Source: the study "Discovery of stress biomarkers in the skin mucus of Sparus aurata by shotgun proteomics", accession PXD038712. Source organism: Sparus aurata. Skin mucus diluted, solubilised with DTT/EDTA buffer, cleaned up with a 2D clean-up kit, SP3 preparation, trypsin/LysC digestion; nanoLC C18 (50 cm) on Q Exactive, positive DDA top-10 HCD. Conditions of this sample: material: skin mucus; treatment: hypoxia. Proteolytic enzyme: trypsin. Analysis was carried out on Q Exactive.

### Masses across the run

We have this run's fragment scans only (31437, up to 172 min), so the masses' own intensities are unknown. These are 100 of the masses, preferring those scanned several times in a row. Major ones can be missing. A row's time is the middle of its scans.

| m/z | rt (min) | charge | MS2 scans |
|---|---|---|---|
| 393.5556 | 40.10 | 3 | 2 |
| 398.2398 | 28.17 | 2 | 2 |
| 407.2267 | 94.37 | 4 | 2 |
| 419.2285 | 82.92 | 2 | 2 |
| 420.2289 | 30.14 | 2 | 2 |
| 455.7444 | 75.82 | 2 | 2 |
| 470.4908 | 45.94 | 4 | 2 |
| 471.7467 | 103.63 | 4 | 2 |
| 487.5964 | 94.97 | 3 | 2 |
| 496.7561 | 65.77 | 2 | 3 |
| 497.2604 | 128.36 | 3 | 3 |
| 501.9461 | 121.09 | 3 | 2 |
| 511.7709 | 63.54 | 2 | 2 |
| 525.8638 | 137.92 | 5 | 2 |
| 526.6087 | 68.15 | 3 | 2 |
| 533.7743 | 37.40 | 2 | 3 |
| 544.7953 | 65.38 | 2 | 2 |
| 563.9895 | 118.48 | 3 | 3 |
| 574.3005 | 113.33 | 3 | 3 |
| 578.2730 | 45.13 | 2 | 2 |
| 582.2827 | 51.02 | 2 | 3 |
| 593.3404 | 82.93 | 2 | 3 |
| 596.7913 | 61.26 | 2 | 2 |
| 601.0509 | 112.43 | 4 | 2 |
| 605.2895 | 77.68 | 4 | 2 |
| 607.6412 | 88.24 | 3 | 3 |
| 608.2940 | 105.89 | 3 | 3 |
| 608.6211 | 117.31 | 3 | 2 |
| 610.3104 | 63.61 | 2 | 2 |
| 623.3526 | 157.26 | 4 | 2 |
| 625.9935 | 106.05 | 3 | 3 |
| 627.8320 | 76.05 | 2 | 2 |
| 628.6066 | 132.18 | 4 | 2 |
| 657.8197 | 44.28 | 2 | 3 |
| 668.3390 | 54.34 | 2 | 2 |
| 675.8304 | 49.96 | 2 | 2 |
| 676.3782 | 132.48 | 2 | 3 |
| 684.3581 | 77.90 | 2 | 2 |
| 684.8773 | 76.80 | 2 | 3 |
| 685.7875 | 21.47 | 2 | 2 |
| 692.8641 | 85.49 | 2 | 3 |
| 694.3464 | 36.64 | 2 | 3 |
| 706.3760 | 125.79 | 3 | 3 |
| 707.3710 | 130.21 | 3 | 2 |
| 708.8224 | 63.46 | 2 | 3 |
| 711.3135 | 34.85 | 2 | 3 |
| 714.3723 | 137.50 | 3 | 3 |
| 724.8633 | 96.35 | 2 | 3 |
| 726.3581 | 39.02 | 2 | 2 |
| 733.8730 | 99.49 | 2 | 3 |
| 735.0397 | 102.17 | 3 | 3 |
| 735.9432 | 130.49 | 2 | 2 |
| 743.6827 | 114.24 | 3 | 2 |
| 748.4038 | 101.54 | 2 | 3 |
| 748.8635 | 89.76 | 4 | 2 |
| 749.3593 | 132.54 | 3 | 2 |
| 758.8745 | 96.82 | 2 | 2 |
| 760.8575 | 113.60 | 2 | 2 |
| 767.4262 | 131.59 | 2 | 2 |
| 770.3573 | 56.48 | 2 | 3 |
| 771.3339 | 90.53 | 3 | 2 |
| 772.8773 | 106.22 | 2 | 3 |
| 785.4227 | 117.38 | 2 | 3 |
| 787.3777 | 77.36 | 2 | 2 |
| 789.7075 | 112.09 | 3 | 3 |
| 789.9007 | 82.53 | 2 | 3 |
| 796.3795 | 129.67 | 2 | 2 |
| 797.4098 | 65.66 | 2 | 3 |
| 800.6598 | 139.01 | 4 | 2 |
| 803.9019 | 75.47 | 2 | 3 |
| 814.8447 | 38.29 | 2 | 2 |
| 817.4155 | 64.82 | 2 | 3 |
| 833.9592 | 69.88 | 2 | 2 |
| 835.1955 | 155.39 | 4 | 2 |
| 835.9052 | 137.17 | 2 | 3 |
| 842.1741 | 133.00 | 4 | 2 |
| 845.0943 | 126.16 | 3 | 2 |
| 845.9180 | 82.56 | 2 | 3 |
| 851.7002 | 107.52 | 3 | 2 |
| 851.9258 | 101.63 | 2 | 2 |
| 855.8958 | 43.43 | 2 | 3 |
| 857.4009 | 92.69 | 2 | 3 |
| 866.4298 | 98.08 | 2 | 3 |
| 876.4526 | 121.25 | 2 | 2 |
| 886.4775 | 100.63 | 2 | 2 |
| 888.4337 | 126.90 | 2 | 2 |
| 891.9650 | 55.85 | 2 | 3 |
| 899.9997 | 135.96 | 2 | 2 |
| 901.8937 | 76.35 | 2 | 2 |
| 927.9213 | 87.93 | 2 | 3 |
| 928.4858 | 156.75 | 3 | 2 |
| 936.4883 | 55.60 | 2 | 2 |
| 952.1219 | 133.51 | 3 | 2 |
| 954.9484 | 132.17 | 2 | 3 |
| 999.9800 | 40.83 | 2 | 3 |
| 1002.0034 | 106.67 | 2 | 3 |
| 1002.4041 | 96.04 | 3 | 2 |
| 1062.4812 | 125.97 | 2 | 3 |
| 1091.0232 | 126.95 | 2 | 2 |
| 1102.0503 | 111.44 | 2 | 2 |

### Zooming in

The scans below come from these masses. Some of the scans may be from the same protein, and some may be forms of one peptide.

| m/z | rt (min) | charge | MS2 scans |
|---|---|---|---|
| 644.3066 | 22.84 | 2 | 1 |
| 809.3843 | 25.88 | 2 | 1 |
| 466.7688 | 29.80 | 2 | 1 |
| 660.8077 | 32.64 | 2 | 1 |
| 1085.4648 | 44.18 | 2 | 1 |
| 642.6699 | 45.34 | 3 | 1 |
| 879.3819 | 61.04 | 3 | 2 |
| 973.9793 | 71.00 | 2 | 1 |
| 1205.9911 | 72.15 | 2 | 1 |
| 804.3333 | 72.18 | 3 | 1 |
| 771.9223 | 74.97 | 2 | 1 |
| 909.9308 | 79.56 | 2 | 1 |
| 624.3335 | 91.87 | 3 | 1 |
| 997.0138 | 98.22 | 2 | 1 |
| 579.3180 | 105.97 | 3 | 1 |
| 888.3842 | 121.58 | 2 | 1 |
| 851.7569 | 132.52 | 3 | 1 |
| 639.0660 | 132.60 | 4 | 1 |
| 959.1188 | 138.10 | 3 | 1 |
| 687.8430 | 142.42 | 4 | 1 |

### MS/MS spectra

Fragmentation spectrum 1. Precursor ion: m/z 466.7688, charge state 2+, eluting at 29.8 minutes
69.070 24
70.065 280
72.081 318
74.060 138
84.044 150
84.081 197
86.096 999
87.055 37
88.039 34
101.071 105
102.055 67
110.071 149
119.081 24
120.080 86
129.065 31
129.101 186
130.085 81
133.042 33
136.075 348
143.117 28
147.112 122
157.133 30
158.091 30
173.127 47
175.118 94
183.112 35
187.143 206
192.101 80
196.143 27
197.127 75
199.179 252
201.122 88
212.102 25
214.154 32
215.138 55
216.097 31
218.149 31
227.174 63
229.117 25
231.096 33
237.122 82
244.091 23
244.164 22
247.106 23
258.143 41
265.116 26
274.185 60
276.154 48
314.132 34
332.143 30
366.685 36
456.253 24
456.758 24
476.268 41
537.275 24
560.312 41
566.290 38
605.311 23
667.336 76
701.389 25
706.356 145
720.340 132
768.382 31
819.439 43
What each peak is:
imm(V)	72.081
imm(T)	74.060
imm(E-H2O)	84.044
imm(K-NH3)	84.081
imm(L/I)	86.096
imm(E)	102.055
y1-H2O	129.101
y1-NH3	130.085
y1	147.112
a2	199.179
b2	227.174
y2-H2O	258.143
y2	276.154
internal-TET-H2O	314.132
internal-TET	332.143
y4	476.268
y5	605.311
y6	706.356
y7	819.439
Candidates:
  ILTETVEK: confident, 99%

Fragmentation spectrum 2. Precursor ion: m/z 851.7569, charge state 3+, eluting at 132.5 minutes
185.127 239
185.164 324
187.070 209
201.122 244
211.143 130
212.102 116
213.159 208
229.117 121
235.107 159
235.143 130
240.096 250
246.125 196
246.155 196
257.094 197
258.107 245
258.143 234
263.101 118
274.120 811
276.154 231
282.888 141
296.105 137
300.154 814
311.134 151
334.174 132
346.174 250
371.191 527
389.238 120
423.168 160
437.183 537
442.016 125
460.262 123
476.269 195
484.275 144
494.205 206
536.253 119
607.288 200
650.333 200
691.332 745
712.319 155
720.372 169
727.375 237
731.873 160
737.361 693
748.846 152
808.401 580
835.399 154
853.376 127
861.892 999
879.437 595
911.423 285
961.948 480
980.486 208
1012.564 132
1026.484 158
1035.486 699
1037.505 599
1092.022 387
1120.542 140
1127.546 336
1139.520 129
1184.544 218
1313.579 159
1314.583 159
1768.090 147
What each peak is:
b2	187.070
b3	300.154
b4	371.191
y3	460.262
b5	484.275
y11++	691.332
y12++	748.846
y14-NH3++	853.376
y14++	861.892
y15++	911.423
y16++	961.948
y17-H2O++	1026.484
y17++	1035.486
y18++	1092.022
y19++	1127.546
b12-H2O	1314.583
Candidates:
  DAIALFTVPEDC(cam)PIGLHEDRER: fairly confident, 90%
Further peaks fit a co-eluting peptide: LC(cam)YVALDFEQEM(ox)GTAASSSSLEK, charge 3, m/z 851.39; its peaks: b2 274.120, y2 276.154, y3 389.238, b3 437.183, y4 476.269, b4 536.253, b5 607.288, y6 650.333, b6 720.372, y7 737.361, y8 808.401, b7 835.399, y9 879.437, y10 980.486, y11 1037.505, y12 1184.544, y13 1313.579

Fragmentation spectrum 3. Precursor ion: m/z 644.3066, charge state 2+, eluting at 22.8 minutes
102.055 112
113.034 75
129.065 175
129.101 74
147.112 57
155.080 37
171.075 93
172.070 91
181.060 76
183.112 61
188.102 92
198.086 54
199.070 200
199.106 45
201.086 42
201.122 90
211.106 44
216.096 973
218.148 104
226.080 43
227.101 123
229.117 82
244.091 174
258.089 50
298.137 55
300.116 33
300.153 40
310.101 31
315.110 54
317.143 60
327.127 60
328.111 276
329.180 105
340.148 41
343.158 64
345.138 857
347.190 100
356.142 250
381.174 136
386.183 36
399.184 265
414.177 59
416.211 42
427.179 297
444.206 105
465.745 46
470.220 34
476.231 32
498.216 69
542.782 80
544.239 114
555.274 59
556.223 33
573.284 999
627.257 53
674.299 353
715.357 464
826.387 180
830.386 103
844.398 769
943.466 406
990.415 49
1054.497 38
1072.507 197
What each peak is: none made
Candidates: no reliable match

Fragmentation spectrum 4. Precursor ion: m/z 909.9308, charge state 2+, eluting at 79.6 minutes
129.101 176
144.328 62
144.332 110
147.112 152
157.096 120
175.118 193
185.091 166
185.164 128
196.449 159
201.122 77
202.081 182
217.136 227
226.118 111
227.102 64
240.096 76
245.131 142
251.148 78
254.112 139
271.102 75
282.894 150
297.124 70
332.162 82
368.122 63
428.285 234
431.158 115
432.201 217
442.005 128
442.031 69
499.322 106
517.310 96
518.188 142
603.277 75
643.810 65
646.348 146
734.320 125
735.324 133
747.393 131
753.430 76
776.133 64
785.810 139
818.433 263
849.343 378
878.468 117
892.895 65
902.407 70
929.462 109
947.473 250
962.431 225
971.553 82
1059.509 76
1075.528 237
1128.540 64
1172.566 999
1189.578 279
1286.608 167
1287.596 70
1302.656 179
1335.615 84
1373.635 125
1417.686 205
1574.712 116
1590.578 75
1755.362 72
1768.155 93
What each peak is:
y1	175.118
a2	217.136
b2	245.131
b3	332.162
y3	432.201
y11++	643.810
y6	734.320
y7	849.343
y8	962.431
y10	1172.566
y11	1286.608
y12	1373.635
y14	1574.712
Candidates:
  MLSNSNPLLDNTSPC(cam)R: confident, 99%

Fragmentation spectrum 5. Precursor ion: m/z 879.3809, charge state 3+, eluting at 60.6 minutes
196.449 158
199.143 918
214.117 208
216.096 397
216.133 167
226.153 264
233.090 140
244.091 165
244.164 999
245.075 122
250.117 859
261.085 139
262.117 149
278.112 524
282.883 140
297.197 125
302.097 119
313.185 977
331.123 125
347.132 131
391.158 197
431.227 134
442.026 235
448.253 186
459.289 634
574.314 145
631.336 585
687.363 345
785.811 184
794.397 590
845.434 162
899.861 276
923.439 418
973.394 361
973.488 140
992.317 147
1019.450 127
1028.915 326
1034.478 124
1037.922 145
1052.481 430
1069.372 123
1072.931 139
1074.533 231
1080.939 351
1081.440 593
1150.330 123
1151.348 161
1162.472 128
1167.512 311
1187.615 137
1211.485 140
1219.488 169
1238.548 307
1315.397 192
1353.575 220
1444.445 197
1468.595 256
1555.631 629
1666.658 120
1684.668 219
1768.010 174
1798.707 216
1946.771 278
What each peak is:
b2	199.143
internal-VN	214.117
internal-SQ	216.096
internal-SK	216.133
y2-H2O	226.153
internal-NE	244.091
y2	244.164
internal-DE	245.075
internal-NY-CO	250.117
internal-FN	262.117
internal-NY	278.112
internal-DDA	302.097
b3	313.185
internal-NES	331.123
internal-FNE	391.158
y4	459.289
y5	574.314
y6	631.336
y7	794.397
y16++	899.861
y8	923.439
y17++	973.394
y18-NH3++	1028.915
y9-H2O	1034.478
y9	1052.481
y19++	1080.939
y19++ isotope	1081.440
y20++	1162.472
y10	1167.512
y21++	1219.488
y11	1238.548
y12	1353.575
y13	1468.595
y14	1555.631
y15-H2O	1666.658
y15	1684.668
y16	1798.707
Candidates:
  VVNYSQFNESDDADEEYGDSKPK: confident, 99%

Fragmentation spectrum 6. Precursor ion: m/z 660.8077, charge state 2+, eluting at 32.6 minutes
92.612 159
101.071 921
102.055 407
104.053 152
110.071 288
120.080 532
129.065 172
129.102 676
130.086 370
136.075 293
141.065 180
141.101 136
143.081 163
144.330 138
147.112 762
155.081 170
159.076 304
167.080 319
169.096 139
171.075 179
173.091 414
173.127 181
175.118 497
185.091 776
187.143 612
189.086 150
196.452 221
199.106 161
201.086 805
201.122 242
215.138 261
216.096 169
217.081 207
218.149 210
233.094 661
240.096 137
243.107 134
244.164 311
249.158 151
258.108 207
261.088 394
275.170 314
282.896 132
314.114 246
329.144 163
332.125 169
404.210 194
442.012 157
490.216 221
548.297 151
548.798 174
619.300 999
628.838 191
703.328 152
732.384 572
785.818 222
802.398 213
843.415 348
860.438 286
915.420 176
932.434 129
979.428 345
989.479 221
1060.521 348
What each peak is:
imm(Q)	101.071
a1	102.055
imm(M)	104.053
y1-H2O	129.102
y1-NH3	130.086
y1	147.112
y2-NH3	201.122
y2	218.149
a2	233.094
internal-EGA-H2O	240.096
internal-EGA	258.108
b2	261.088
y3	275.170
b3-H2O	314.114
internal-AEQ	329.144
b3	332.125
y4	404.210
y6	619.300
y7	732.384
y8-NH3	843.415
y8	860.438
y9	989.479
y10	1060.521
Candidates:
  EMAEQLSQEGAK: confident, 99%

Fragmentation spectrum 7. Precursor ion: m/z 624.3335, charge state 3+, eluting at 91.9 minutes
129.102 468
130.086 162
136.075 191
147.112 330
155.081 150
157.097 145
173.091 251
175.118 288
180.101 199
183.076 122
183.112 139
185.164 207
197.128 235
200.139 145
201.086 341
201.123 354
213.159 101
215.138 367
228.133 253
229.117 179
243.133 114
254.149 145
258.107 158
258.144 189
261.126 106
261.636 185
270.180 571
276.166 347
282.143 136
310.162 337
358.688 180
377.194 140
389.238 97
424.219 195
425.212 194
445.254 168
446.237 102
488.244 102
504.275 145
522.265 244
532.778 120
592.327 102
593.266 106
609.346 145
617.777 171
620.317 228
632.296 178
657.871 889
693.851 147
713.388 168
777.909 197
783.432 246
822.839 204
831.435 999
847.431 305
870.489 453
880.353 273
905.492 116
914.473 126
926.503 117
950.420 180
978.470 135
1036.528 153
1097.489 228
What each peak is:
y1-H2O	129.102
y1-NH3	130.086
y1	147.112
a2	173.091
b2-H2O	183.076
b2	201.086
y2-H2O	258.144
internal-GLV	270.180
b3-H2O	282.143
y3	389.238
internal-PPIH	445.254
y11++	609.346
y12++	657.871
y13-H2O++	713.388
y14-NH3++	777.909
y8	870.489
Candidates:
  EAVQEPPIHPGLVDLEK: fairly confident, 90%

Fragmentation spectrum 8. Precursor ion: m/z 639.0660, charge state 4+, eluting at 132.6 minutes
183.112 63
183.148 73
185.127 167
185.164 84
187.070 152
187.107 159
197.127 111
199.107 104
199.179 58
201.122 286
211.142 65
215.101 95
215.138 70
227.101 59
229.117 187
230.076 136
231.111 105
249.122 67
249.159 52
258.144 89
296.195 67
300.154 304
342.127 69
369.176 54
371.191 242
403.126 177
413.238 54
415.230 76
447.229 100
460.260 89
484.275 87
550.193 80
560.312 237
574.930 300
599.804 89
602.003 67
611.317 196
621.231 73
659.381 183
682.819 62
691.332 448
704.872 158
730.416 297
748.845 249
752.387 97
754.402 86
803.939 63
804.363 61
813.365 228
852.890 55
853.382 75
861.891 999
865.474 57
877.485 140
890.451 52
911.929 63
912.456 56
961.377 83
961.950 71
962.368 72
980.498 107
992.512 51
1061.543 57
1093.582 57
Same neutral mass as scan 2, in a different charge state and at about the same time. Recurring here: that scan's b3, b4, b5, y3, y11++, y12++, y14++ and y16++.
What each peak is:
internal-TV-H2O	183.112
internal-PI-CO	183.148
internal-AI	185.127
b2	187.070
internal-VP	197.127
internal-PE-CO	199.107
internal-TV	201.122
internal-PI	211.142
internal-PE	227.101
internal-FT-H2O	231.111
internal-FT	249.122
b3	300.154
internal-PED	342.127
b4	371.191
y3	460.260
b5	484.275
y14+++	574.930
y10++	611.317
y11-NH3++	682.819
y11++	691.332
y12++	748.845
y13-H2O++	804.363
y13++	813.365
y14-H2O++	852.890
y14-NH3++	853.382
y14++	861.891
y16++	961.950
Candidates:
  DAIALFTVPEDC(cam)PIGLHEDRER: confident, 99%

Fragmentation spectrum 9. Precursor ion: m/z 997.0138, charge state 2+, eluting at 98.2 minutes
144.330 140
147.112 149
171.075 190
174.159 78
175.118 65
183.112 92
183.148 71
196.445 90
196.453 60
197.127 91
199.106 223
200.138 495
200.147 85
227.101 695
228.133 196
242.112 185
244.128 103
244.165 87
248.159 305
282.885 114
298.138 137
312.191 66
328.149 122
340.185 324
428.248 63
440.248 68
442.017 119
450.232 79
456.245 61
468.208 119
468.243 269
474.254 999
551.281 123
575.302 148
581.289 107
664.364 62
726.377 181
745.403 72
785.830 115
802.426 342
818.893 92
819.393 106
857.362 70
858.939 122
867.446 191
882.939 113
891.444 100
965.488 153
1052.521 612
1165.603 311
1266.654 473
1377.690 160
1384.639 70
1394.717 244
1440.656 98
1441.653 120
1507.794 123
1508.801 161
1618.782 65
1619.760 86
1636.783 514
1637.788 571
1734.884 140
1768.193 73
What each peak is:
y1	147.112
b2-H2O	171.075
internal-TP	199.106
internal-PE	227.101
internal-GGL	228.133
b3-H2O	242.112
y2	248.159
internal-APE	298.138
internal-LTP	312.191
internal-TPE	328.149
internal-PEL	340.185
y4-H2O	456.245
b5-H2O	468.208
internal-PELQ	468.243
y4	474.254
y5	575.302
b6-H2O	581.289
y7	745.403
y8	802.426
y16-NH3++	858.939
y16++	867.446
y9	965.488
y10	1052.521
y11	1165.603
y12	1266.654
y13-NH3	1377.690
y13	1394.717
y14	1507.794
y14 isotope	1508.801
Candidates:
  TSAPELQTISYGGLTPETK: confident, 99%

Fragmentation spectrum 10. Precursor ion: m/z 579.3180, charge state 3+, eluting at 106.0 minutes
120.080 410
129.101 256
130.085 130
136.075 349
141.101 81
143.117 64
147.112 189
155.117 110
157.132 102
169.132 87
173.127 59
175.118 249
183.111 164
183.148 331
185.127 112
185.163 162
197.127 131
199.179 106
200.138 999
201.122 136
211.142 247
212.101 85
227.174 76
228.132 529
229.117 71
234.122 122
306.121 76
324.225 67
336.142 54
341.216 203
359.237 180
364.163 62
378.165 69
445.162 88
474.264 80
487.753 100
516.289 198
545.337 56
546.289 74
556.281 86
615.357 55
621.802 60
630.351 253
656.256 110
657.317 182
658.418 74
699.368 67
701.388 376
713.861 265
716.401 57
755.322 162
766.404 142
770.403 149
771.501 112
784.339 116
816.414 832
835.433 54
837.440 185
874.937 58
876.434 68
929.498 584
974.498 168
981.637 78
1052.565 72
What each peak is:
imm(Y)	136.075
a2	169.132
y1	175.118
b2	197.127
y8++	487.753
y14+++	546.289
y9++	556.281
y10++	621.802
y11++	657.317
y12++	713.861
y6	766.404
y13++	770.403
y7	837.440
y8	974.498
Candidates:
  VPLIAMHHAYVVTER: confident, 99%

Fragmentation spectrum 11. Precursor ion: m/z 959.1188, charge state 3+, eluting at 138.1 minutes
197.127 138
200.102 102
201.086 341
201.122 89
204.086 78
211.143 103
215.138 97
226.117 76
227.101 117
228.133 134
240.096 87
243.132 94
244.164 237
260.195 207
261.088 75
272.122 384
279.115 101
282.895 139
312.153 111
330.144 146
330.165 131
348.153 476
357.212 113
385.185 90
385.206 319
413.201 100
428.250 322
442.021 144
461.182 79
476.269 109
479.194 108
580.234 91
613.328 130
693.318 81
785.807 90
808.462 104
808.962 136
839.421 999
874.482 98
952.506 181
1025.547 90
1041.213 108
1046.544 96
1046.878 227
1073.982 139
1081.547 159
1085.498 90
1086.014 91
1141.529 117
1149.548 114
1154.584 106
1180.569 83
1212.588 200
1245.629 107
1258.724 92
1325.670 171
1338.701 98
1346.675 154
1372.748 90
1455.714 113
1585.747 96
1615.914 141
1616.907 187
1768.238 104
What each peak is:
b2	201.086
y2	260.195
internal-TDL-H2O	312.153
b3-H2O	330.144
internal-TDL	330.165
b3	348.153
y3-H2O	357.212
b4-H2O	461.182
y4	476.269
b4	479.194
internal-PEHTD	580.234
y5	613.328
internal-PEHTDL	693.318
y7	839.421
y8	952.506
y9	1081.547
y18++	1085.498
y10	1212.588
y11	1325.670
y13	1585.747
Candidates:
  EAFMVQAQEQQMELMEIPEHTDLK: confident, 99%

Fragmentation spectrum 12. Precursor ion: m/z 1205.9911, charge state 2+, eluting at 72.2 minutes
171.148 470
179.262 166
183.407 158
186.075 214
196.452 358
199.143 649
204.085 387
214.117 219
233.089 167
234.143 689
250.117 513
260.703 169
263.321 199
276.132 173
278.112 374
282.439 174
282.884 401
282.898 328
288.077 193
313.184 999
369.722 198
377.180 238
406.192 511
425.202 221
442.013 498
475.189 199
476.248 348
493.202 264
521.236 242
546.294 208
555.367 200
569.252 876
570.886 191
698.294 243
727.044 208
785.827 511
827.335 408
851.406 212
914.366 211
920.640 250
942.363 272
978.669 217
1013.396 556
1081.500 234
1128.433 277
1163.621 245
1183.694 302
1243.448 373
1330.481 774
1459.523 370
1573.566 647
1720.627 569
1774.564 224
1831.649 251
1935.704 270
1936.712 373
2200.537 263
Relative to scan 5, the neutral mass is about 225.15 Da lighter. Shared peaks include that scan's b2 and b3. Shifted by that mass: that scan's y4 to 234.143 (y2 here), y6 to 406.192 (y4 here), y7 to 569.252 (y5 here), y8 to 698.294 (y6 here), y9 to 827.335 (y7 here).
What each peak is:
a2	171.148
b2	199.143
internal-VN	214.117
y2	234.143
internal-NY-CO	250.117
internal-QF	276.132
internal-NY	278.112
b3	313.184
internal-VNY	377.180
y4	406.192
b4	476.248
internal-NYSQ	493.202
y5	569.252
y6	698.294
y7	827.335
y8	942.363
y9	1013.396
y10	1128.433
y11	1243.448
y12	1330.481
y13	1459.523
y14	1573.566
y15	1720.627
y16-NH3	1831.649
y17	1935.704
y17 isotope	1936.712
Candidates:
  VVNYSQFNESDDADEEYGDSK: confident, 99%

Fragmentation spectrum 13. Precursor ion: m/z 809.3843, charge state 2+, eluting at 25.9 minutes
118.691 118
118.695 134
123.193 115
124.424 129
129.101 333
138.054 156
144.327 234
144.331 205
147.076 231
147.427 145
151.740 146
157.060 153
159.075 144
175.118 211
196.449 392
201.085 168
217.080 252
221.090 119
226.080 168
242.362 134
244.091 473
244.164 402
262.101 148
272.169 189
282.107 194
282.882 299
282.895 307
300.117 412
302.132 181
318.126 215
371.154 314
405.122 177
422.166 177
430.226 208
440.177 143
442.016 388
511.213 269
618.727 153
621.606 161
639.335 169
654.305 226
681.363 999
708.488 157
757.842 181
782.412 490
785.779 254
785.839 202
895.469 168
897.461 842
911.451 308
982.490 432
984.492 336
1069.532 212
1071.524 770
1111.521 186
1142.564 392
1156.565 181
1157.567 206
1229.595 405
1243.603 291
What each peak is:
y1-H2O	129.101
b2	217.080
y2	244.164
b3-H2O	300.117
b3	318.126
b4-H2O	371.154
y4	430.226
y9	897.461
y10	984.492
y11	1071.524
y12	1142.564
y13	1229.595
Candidates:
  ESTASASSPSPSVGEPK: confident, 99%

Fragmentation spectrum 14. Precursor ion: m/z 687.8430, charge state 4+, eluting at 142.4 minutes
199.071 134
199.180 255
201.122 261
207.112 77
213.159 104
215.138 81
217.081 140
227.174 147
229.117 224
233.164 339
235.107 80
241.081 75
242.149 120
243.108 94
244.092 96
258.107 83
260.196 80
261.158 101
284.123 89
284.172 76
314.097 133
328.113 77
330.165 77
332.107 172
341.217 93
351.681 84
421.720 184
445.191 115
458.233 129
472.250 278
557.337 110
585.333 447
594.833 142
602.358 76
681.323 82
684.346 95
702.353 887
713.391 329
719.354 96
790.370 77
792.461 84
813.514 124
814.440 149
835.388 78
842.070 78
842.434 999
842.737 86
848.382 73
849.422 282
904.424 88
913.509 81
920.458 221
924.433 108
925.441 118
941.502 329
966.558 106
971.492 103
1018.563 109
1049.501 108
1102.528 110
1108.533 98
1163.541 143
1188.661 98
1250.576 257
What each peak is:
internal-DT-H2O	199.071
internal-LS	201.122
internal-FS-CO	207.112
internal-VL	213.159
internal-DT	217.081
internal-EV	229.117
internal-FS	235.107
internal-LQ	242.149
internal-NE	244.092
internal-QE	258.107
y2	284.172
internal-DTD-H2O	314.097
internal-LDT	330.165
internal-DTD	332.107
internal-VLQ	341.217
y6++	351.681
b7++	421.720
internal-LDTD	445.191
y4	458.233
b4	472.250
a5	557.337
b5	585.333
y6-H2O	684.346
y6	702.353
b6	713.391
y14++	790.370
a7	814.440
b7	842.434
y7	849.422
y16++	904.424
a8	913.509
y8	920.458
b8	941.502
y9	1049.501
y10	1163.541
y11	1250.576
Candidates:
  SREVLQEVLDTDLSNEAFPFSSHK: confident, 99%

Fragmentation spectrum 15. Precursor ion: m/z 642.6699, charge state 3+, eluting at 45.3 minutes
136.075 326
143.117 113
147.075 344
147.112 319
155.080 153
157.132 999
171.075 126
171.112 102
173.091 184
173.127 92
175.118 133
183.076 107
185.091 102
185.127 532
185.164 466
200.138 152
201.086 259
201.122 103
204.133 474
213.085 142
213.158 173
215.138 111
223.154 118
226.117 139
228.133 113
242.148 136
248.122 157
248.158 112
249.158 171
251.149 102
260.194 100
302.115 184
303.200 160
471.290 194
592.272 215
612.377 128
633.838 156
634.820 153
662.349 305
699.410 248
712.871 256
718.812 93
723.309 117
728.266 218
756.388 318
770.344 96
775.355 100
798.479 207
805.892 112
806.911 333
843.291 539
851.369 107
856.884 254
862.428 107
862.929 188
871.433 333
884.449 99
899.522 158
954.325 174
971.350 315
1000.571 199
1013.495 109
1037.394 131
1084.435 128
What each peak is:
y1	147.112
a2	157.132
b2	185.127
y2	204.133
internal-AVG	228.133
y3	303.200
y5	471.290
y12++	633.838
y13++	662.349
y14++	712.871
y15++	756.388
y16++	806.911
y17-H2O++	862.428
y17-H2O++ isotope	862.929
y17++	871.433
Candidates:
  ALETSTGPQAVRDEPAVGK: confident, 99%

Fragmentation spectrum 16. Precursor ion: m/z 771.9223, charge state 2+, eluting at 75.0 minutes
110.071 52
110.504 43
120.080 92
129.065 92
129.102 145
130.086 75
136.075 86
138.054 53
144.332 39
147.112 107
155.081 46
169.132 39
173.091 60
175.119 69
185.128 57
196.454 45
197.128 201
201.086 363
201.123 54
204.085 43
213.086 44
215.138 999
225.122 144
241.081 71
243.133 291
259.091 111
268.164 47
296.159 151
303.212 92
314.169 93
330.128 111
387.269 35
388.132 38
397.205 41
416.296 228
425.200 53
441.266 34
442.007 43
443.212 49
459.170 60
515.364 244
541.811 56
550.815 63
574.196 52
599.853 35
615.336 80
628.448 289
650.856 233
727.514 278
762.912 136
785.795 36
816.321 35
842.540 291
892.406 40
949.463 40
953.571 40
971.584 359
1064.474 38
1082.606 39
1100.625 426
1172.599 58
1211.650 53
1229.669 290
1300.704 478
What each peak is: none made
Candidates: unassigned

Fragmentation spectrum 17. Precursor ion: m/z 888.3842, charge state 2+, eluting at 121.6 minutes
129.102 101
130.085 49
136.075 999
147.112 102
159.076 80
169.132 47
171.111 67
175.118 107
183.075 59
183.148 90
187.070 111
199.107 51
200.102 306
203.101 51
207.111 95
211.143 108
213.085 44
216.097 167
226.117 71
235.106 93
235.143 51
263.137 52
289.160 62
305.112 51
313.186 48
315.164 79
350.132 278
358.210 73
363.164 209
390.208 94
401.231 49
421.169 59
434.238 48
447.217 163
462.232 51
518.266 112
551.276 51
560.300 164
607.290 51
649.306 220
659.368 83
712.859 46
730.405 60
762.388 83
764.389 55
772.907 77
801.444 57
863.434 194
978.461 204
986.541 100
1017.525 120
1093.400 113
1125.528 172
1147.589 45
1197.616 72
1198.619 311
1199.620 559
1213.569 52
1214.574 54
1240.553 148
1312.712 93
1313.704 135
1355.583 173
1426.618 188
What each peak is:
imm(Y)	136.075
a2	159.076
y1	175.118
b2	187.070
internal-AY-CO	207.111
internal-TN	216.097
internal-AY	235.106
y2	289.160
b3	350.132
y3	390.208
b4	421.169
y4	518.266
y5	649.306
y6	762.388
y7	863.434
y8	978.461
y9	1125.528
y10	1240.553
y11	1355.583
y12	1426.618
Candidates:
  DAYADDFDTLMQTNR: confident, 99%
Further peaks fit a co-eluting peptide: ISQSQSVFGSGSFGDYSEAAVIGNEK, charge 3, m/z 888.75; its peaks: y1 147.112, y4 447.217, y5 560.300, y6 659.368, y7 730.405, y8 801.444

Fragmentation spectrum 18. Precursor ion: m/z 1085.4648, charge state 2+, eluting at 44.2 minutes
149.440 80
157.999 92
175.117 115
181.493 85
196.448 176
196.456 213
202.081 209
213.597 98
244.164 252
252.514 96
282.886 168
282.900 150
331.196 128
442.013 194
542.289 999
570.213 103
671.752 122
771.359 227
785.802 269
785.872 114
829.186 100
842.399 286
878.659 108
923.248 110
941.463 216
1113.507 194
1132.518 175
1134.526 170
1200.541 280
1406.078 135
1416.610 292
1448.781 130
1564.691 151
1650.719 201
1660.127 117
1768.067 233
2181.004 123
What each peak is: none made
Candidates: unassigned

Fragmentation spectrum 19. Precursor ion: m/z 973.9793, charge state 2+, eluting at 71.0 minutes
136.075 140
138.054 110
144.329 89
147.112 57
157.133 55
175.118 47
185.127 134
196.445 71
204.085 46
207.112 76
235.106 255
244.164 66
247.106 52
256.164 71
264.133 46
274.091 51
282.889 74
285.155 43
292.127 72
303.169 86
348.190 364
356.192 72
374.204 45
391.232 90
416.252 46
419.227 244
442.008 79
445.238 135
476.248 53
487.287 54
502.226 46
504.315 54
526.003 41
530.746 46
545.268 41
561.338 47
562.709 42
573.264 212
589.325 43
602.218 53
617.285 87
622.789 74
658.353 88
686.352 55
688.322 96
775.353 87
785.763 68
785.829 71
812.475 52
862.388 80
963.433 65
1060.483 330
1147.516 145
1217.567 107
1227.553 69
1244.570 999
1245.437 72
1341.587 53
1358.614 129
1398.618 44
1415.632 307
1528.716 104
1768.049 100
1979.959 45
What each peak is:
imm(Y)	136.075
y1	147.112
internal-AL-CO	157.133
internal-AL	185.127
a2	207.112
b2	235.106
y2	244.164
internal-ALA	256.164
internal-LGN	285.155
b3	348.190
internal-ALGN	356.192
a4	391.232
b4	419.227
y4	445.238
y11++	530.746
a6	561.338
b6	589.325
y6	617.285
y13++	622.789
b7-NH3	686.352
y7	688.322
y8	775.353
y9	862.388
y10	963.433
y11	1060.483
y12	1147.516
y13-NH3	1227.553
y13	1244.570
y14-NH3	1341.587
y14	1358.614
y15	1415.632
y16	1528.716
Candidates:
  YALALGNPSPTSSAGDNSPK: confident, 99%

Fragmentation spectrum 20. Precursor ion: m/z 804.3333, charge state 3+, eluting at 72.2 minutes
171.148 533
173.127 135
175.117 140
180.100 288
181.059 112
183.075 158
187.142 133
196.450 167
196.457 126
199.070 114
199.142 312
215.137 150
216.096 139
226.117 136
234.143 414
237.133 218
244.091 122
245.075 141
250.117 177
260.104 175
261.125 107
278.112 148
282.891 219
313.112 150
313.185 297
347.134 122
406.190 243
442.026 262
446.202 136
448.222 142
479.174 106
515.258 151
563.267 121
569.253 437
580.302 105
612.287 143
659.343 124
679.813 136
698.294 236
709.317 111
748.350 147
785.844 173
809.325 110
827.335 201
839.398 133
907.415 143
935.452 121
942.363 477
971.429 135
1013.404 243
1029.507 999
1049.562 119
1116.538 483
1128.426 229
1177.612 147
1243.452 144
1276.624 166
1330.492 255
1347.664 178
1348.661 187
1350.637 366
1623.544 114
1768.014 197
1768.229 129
The same neutral mass as scan 12, at another charge and at about the same time. Shared peaks include scan 12's y5, y6, y7, y8, y9, y10, y11 and y12.
What each peak is:
a2	171.148
b2	199.142
y2	234.143
b3	313.185
y4	406.190
internal-EEYG	479.174
y5	569.253
y6	698.294
y7-H2O	809.325
y7	827.335
y8	942.363
y9	1013.404
y10	1128.426
y11	1243.452
y12	1330.492
Candidates:
  VVNYSQFNESDDADEEYGDSK: confident, 99%

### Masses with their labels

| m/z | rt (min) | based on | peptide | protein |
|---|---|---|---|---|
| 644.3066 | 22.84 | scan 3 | unlabelled | - |
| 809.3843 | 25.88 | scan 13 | ESTASASSPSPSVGEPK | EIF4G3 |
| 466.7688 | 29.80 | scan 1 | ILTETVEK | Mucin-5AC-like (A0A671YMJ9) |
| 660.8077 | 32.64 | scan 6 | EMAEQLSQEGAK | AMPD3 |
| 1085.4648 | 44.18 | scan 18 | unlabelled | - |
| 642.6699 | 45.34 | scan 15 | ALETSTGPQAVRDEPAVGK | Mucin-5AC-like (A0A671YMJ9) |
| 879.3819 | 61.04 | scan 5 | VVNYSQFNESDDADEEYGDSKPK | NUCKS1 |
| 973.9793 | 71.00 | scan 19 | YALALGNPSPTSSAGDNSPK | Mucin-5AC-like (A0A671YMJ9) |
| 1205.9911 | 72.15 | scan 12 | VVNYSQFNESDDADEEYGDSK | NUCKS1 |
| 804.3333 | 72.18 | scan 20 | VVNYSQFNESDDADEEYGDSK | NUCKS1 |
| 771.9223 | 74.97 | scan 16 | unlabelled | - |
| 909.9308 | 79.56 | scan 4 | MLSNSNPLLDNTSPC(cam)R | Mucin-5AC-like (A0A671YMJ9) |
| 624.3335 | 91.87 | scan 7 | EAVQEPPIHPGLVDLEK | Mucin-5AC-like (A0A671YMJ9) |
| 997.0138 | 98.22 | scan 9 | TSAPELQTISYGGLTPETK | Mucin-5AC-like (A0A671YMJ9) |
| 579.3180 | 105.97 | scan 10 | VPLIAMHHAYVVTER | SARDH |
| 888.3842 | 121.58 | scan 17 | DAYADDFDTLMQTNR | SNW1 |
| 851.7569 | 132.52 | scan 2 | DAIALFTVPEDC(cam)PIGLHEDRER | AMPD3 |
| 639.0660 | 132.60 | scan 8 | DAIALFTVPEDC(cam)PIGLHEDRER | AMPD3 |
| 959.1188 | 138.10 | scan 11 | EAFMVQAQEQQMELMEIPEHTDLK | CWF19L1 |
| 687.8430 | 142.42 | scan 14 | SREVLQEVLDTDLSNEAFPFSSHK | SARDH |

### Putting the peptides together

- Scans 1, 4, 7, 9, 15 and 19: 6 peptides of Mucin-5AC-like (LOC115574765, A0A671YMJ9). These scans cover residues 325-344, 373-389, 726-744, 896-914, 1215-1222 and 1358-1373 of its 1507 residues.
- Scans 2, 6 and 8: 2 peptides of AMP deaminase (AMPD3, A0A671TUS2). These scans cover residues 52-73 and 78-89 of its 782 residues.
- Scans 5, 12 and 20: 2 peptides of Nuclear casein kinase and cyclin-dependent kinase substrate 1a (NUCKS1, A0A671VQ58). These scans cover residues 10-32 of its 303 residues.
- Scans 10 and 14: 2 peptides of Sarcosine dehydrogenase, mitochondrial (SARDH, A0A671X3W7). These scans cover residues 288-302 and 692-715 of its 921 residues.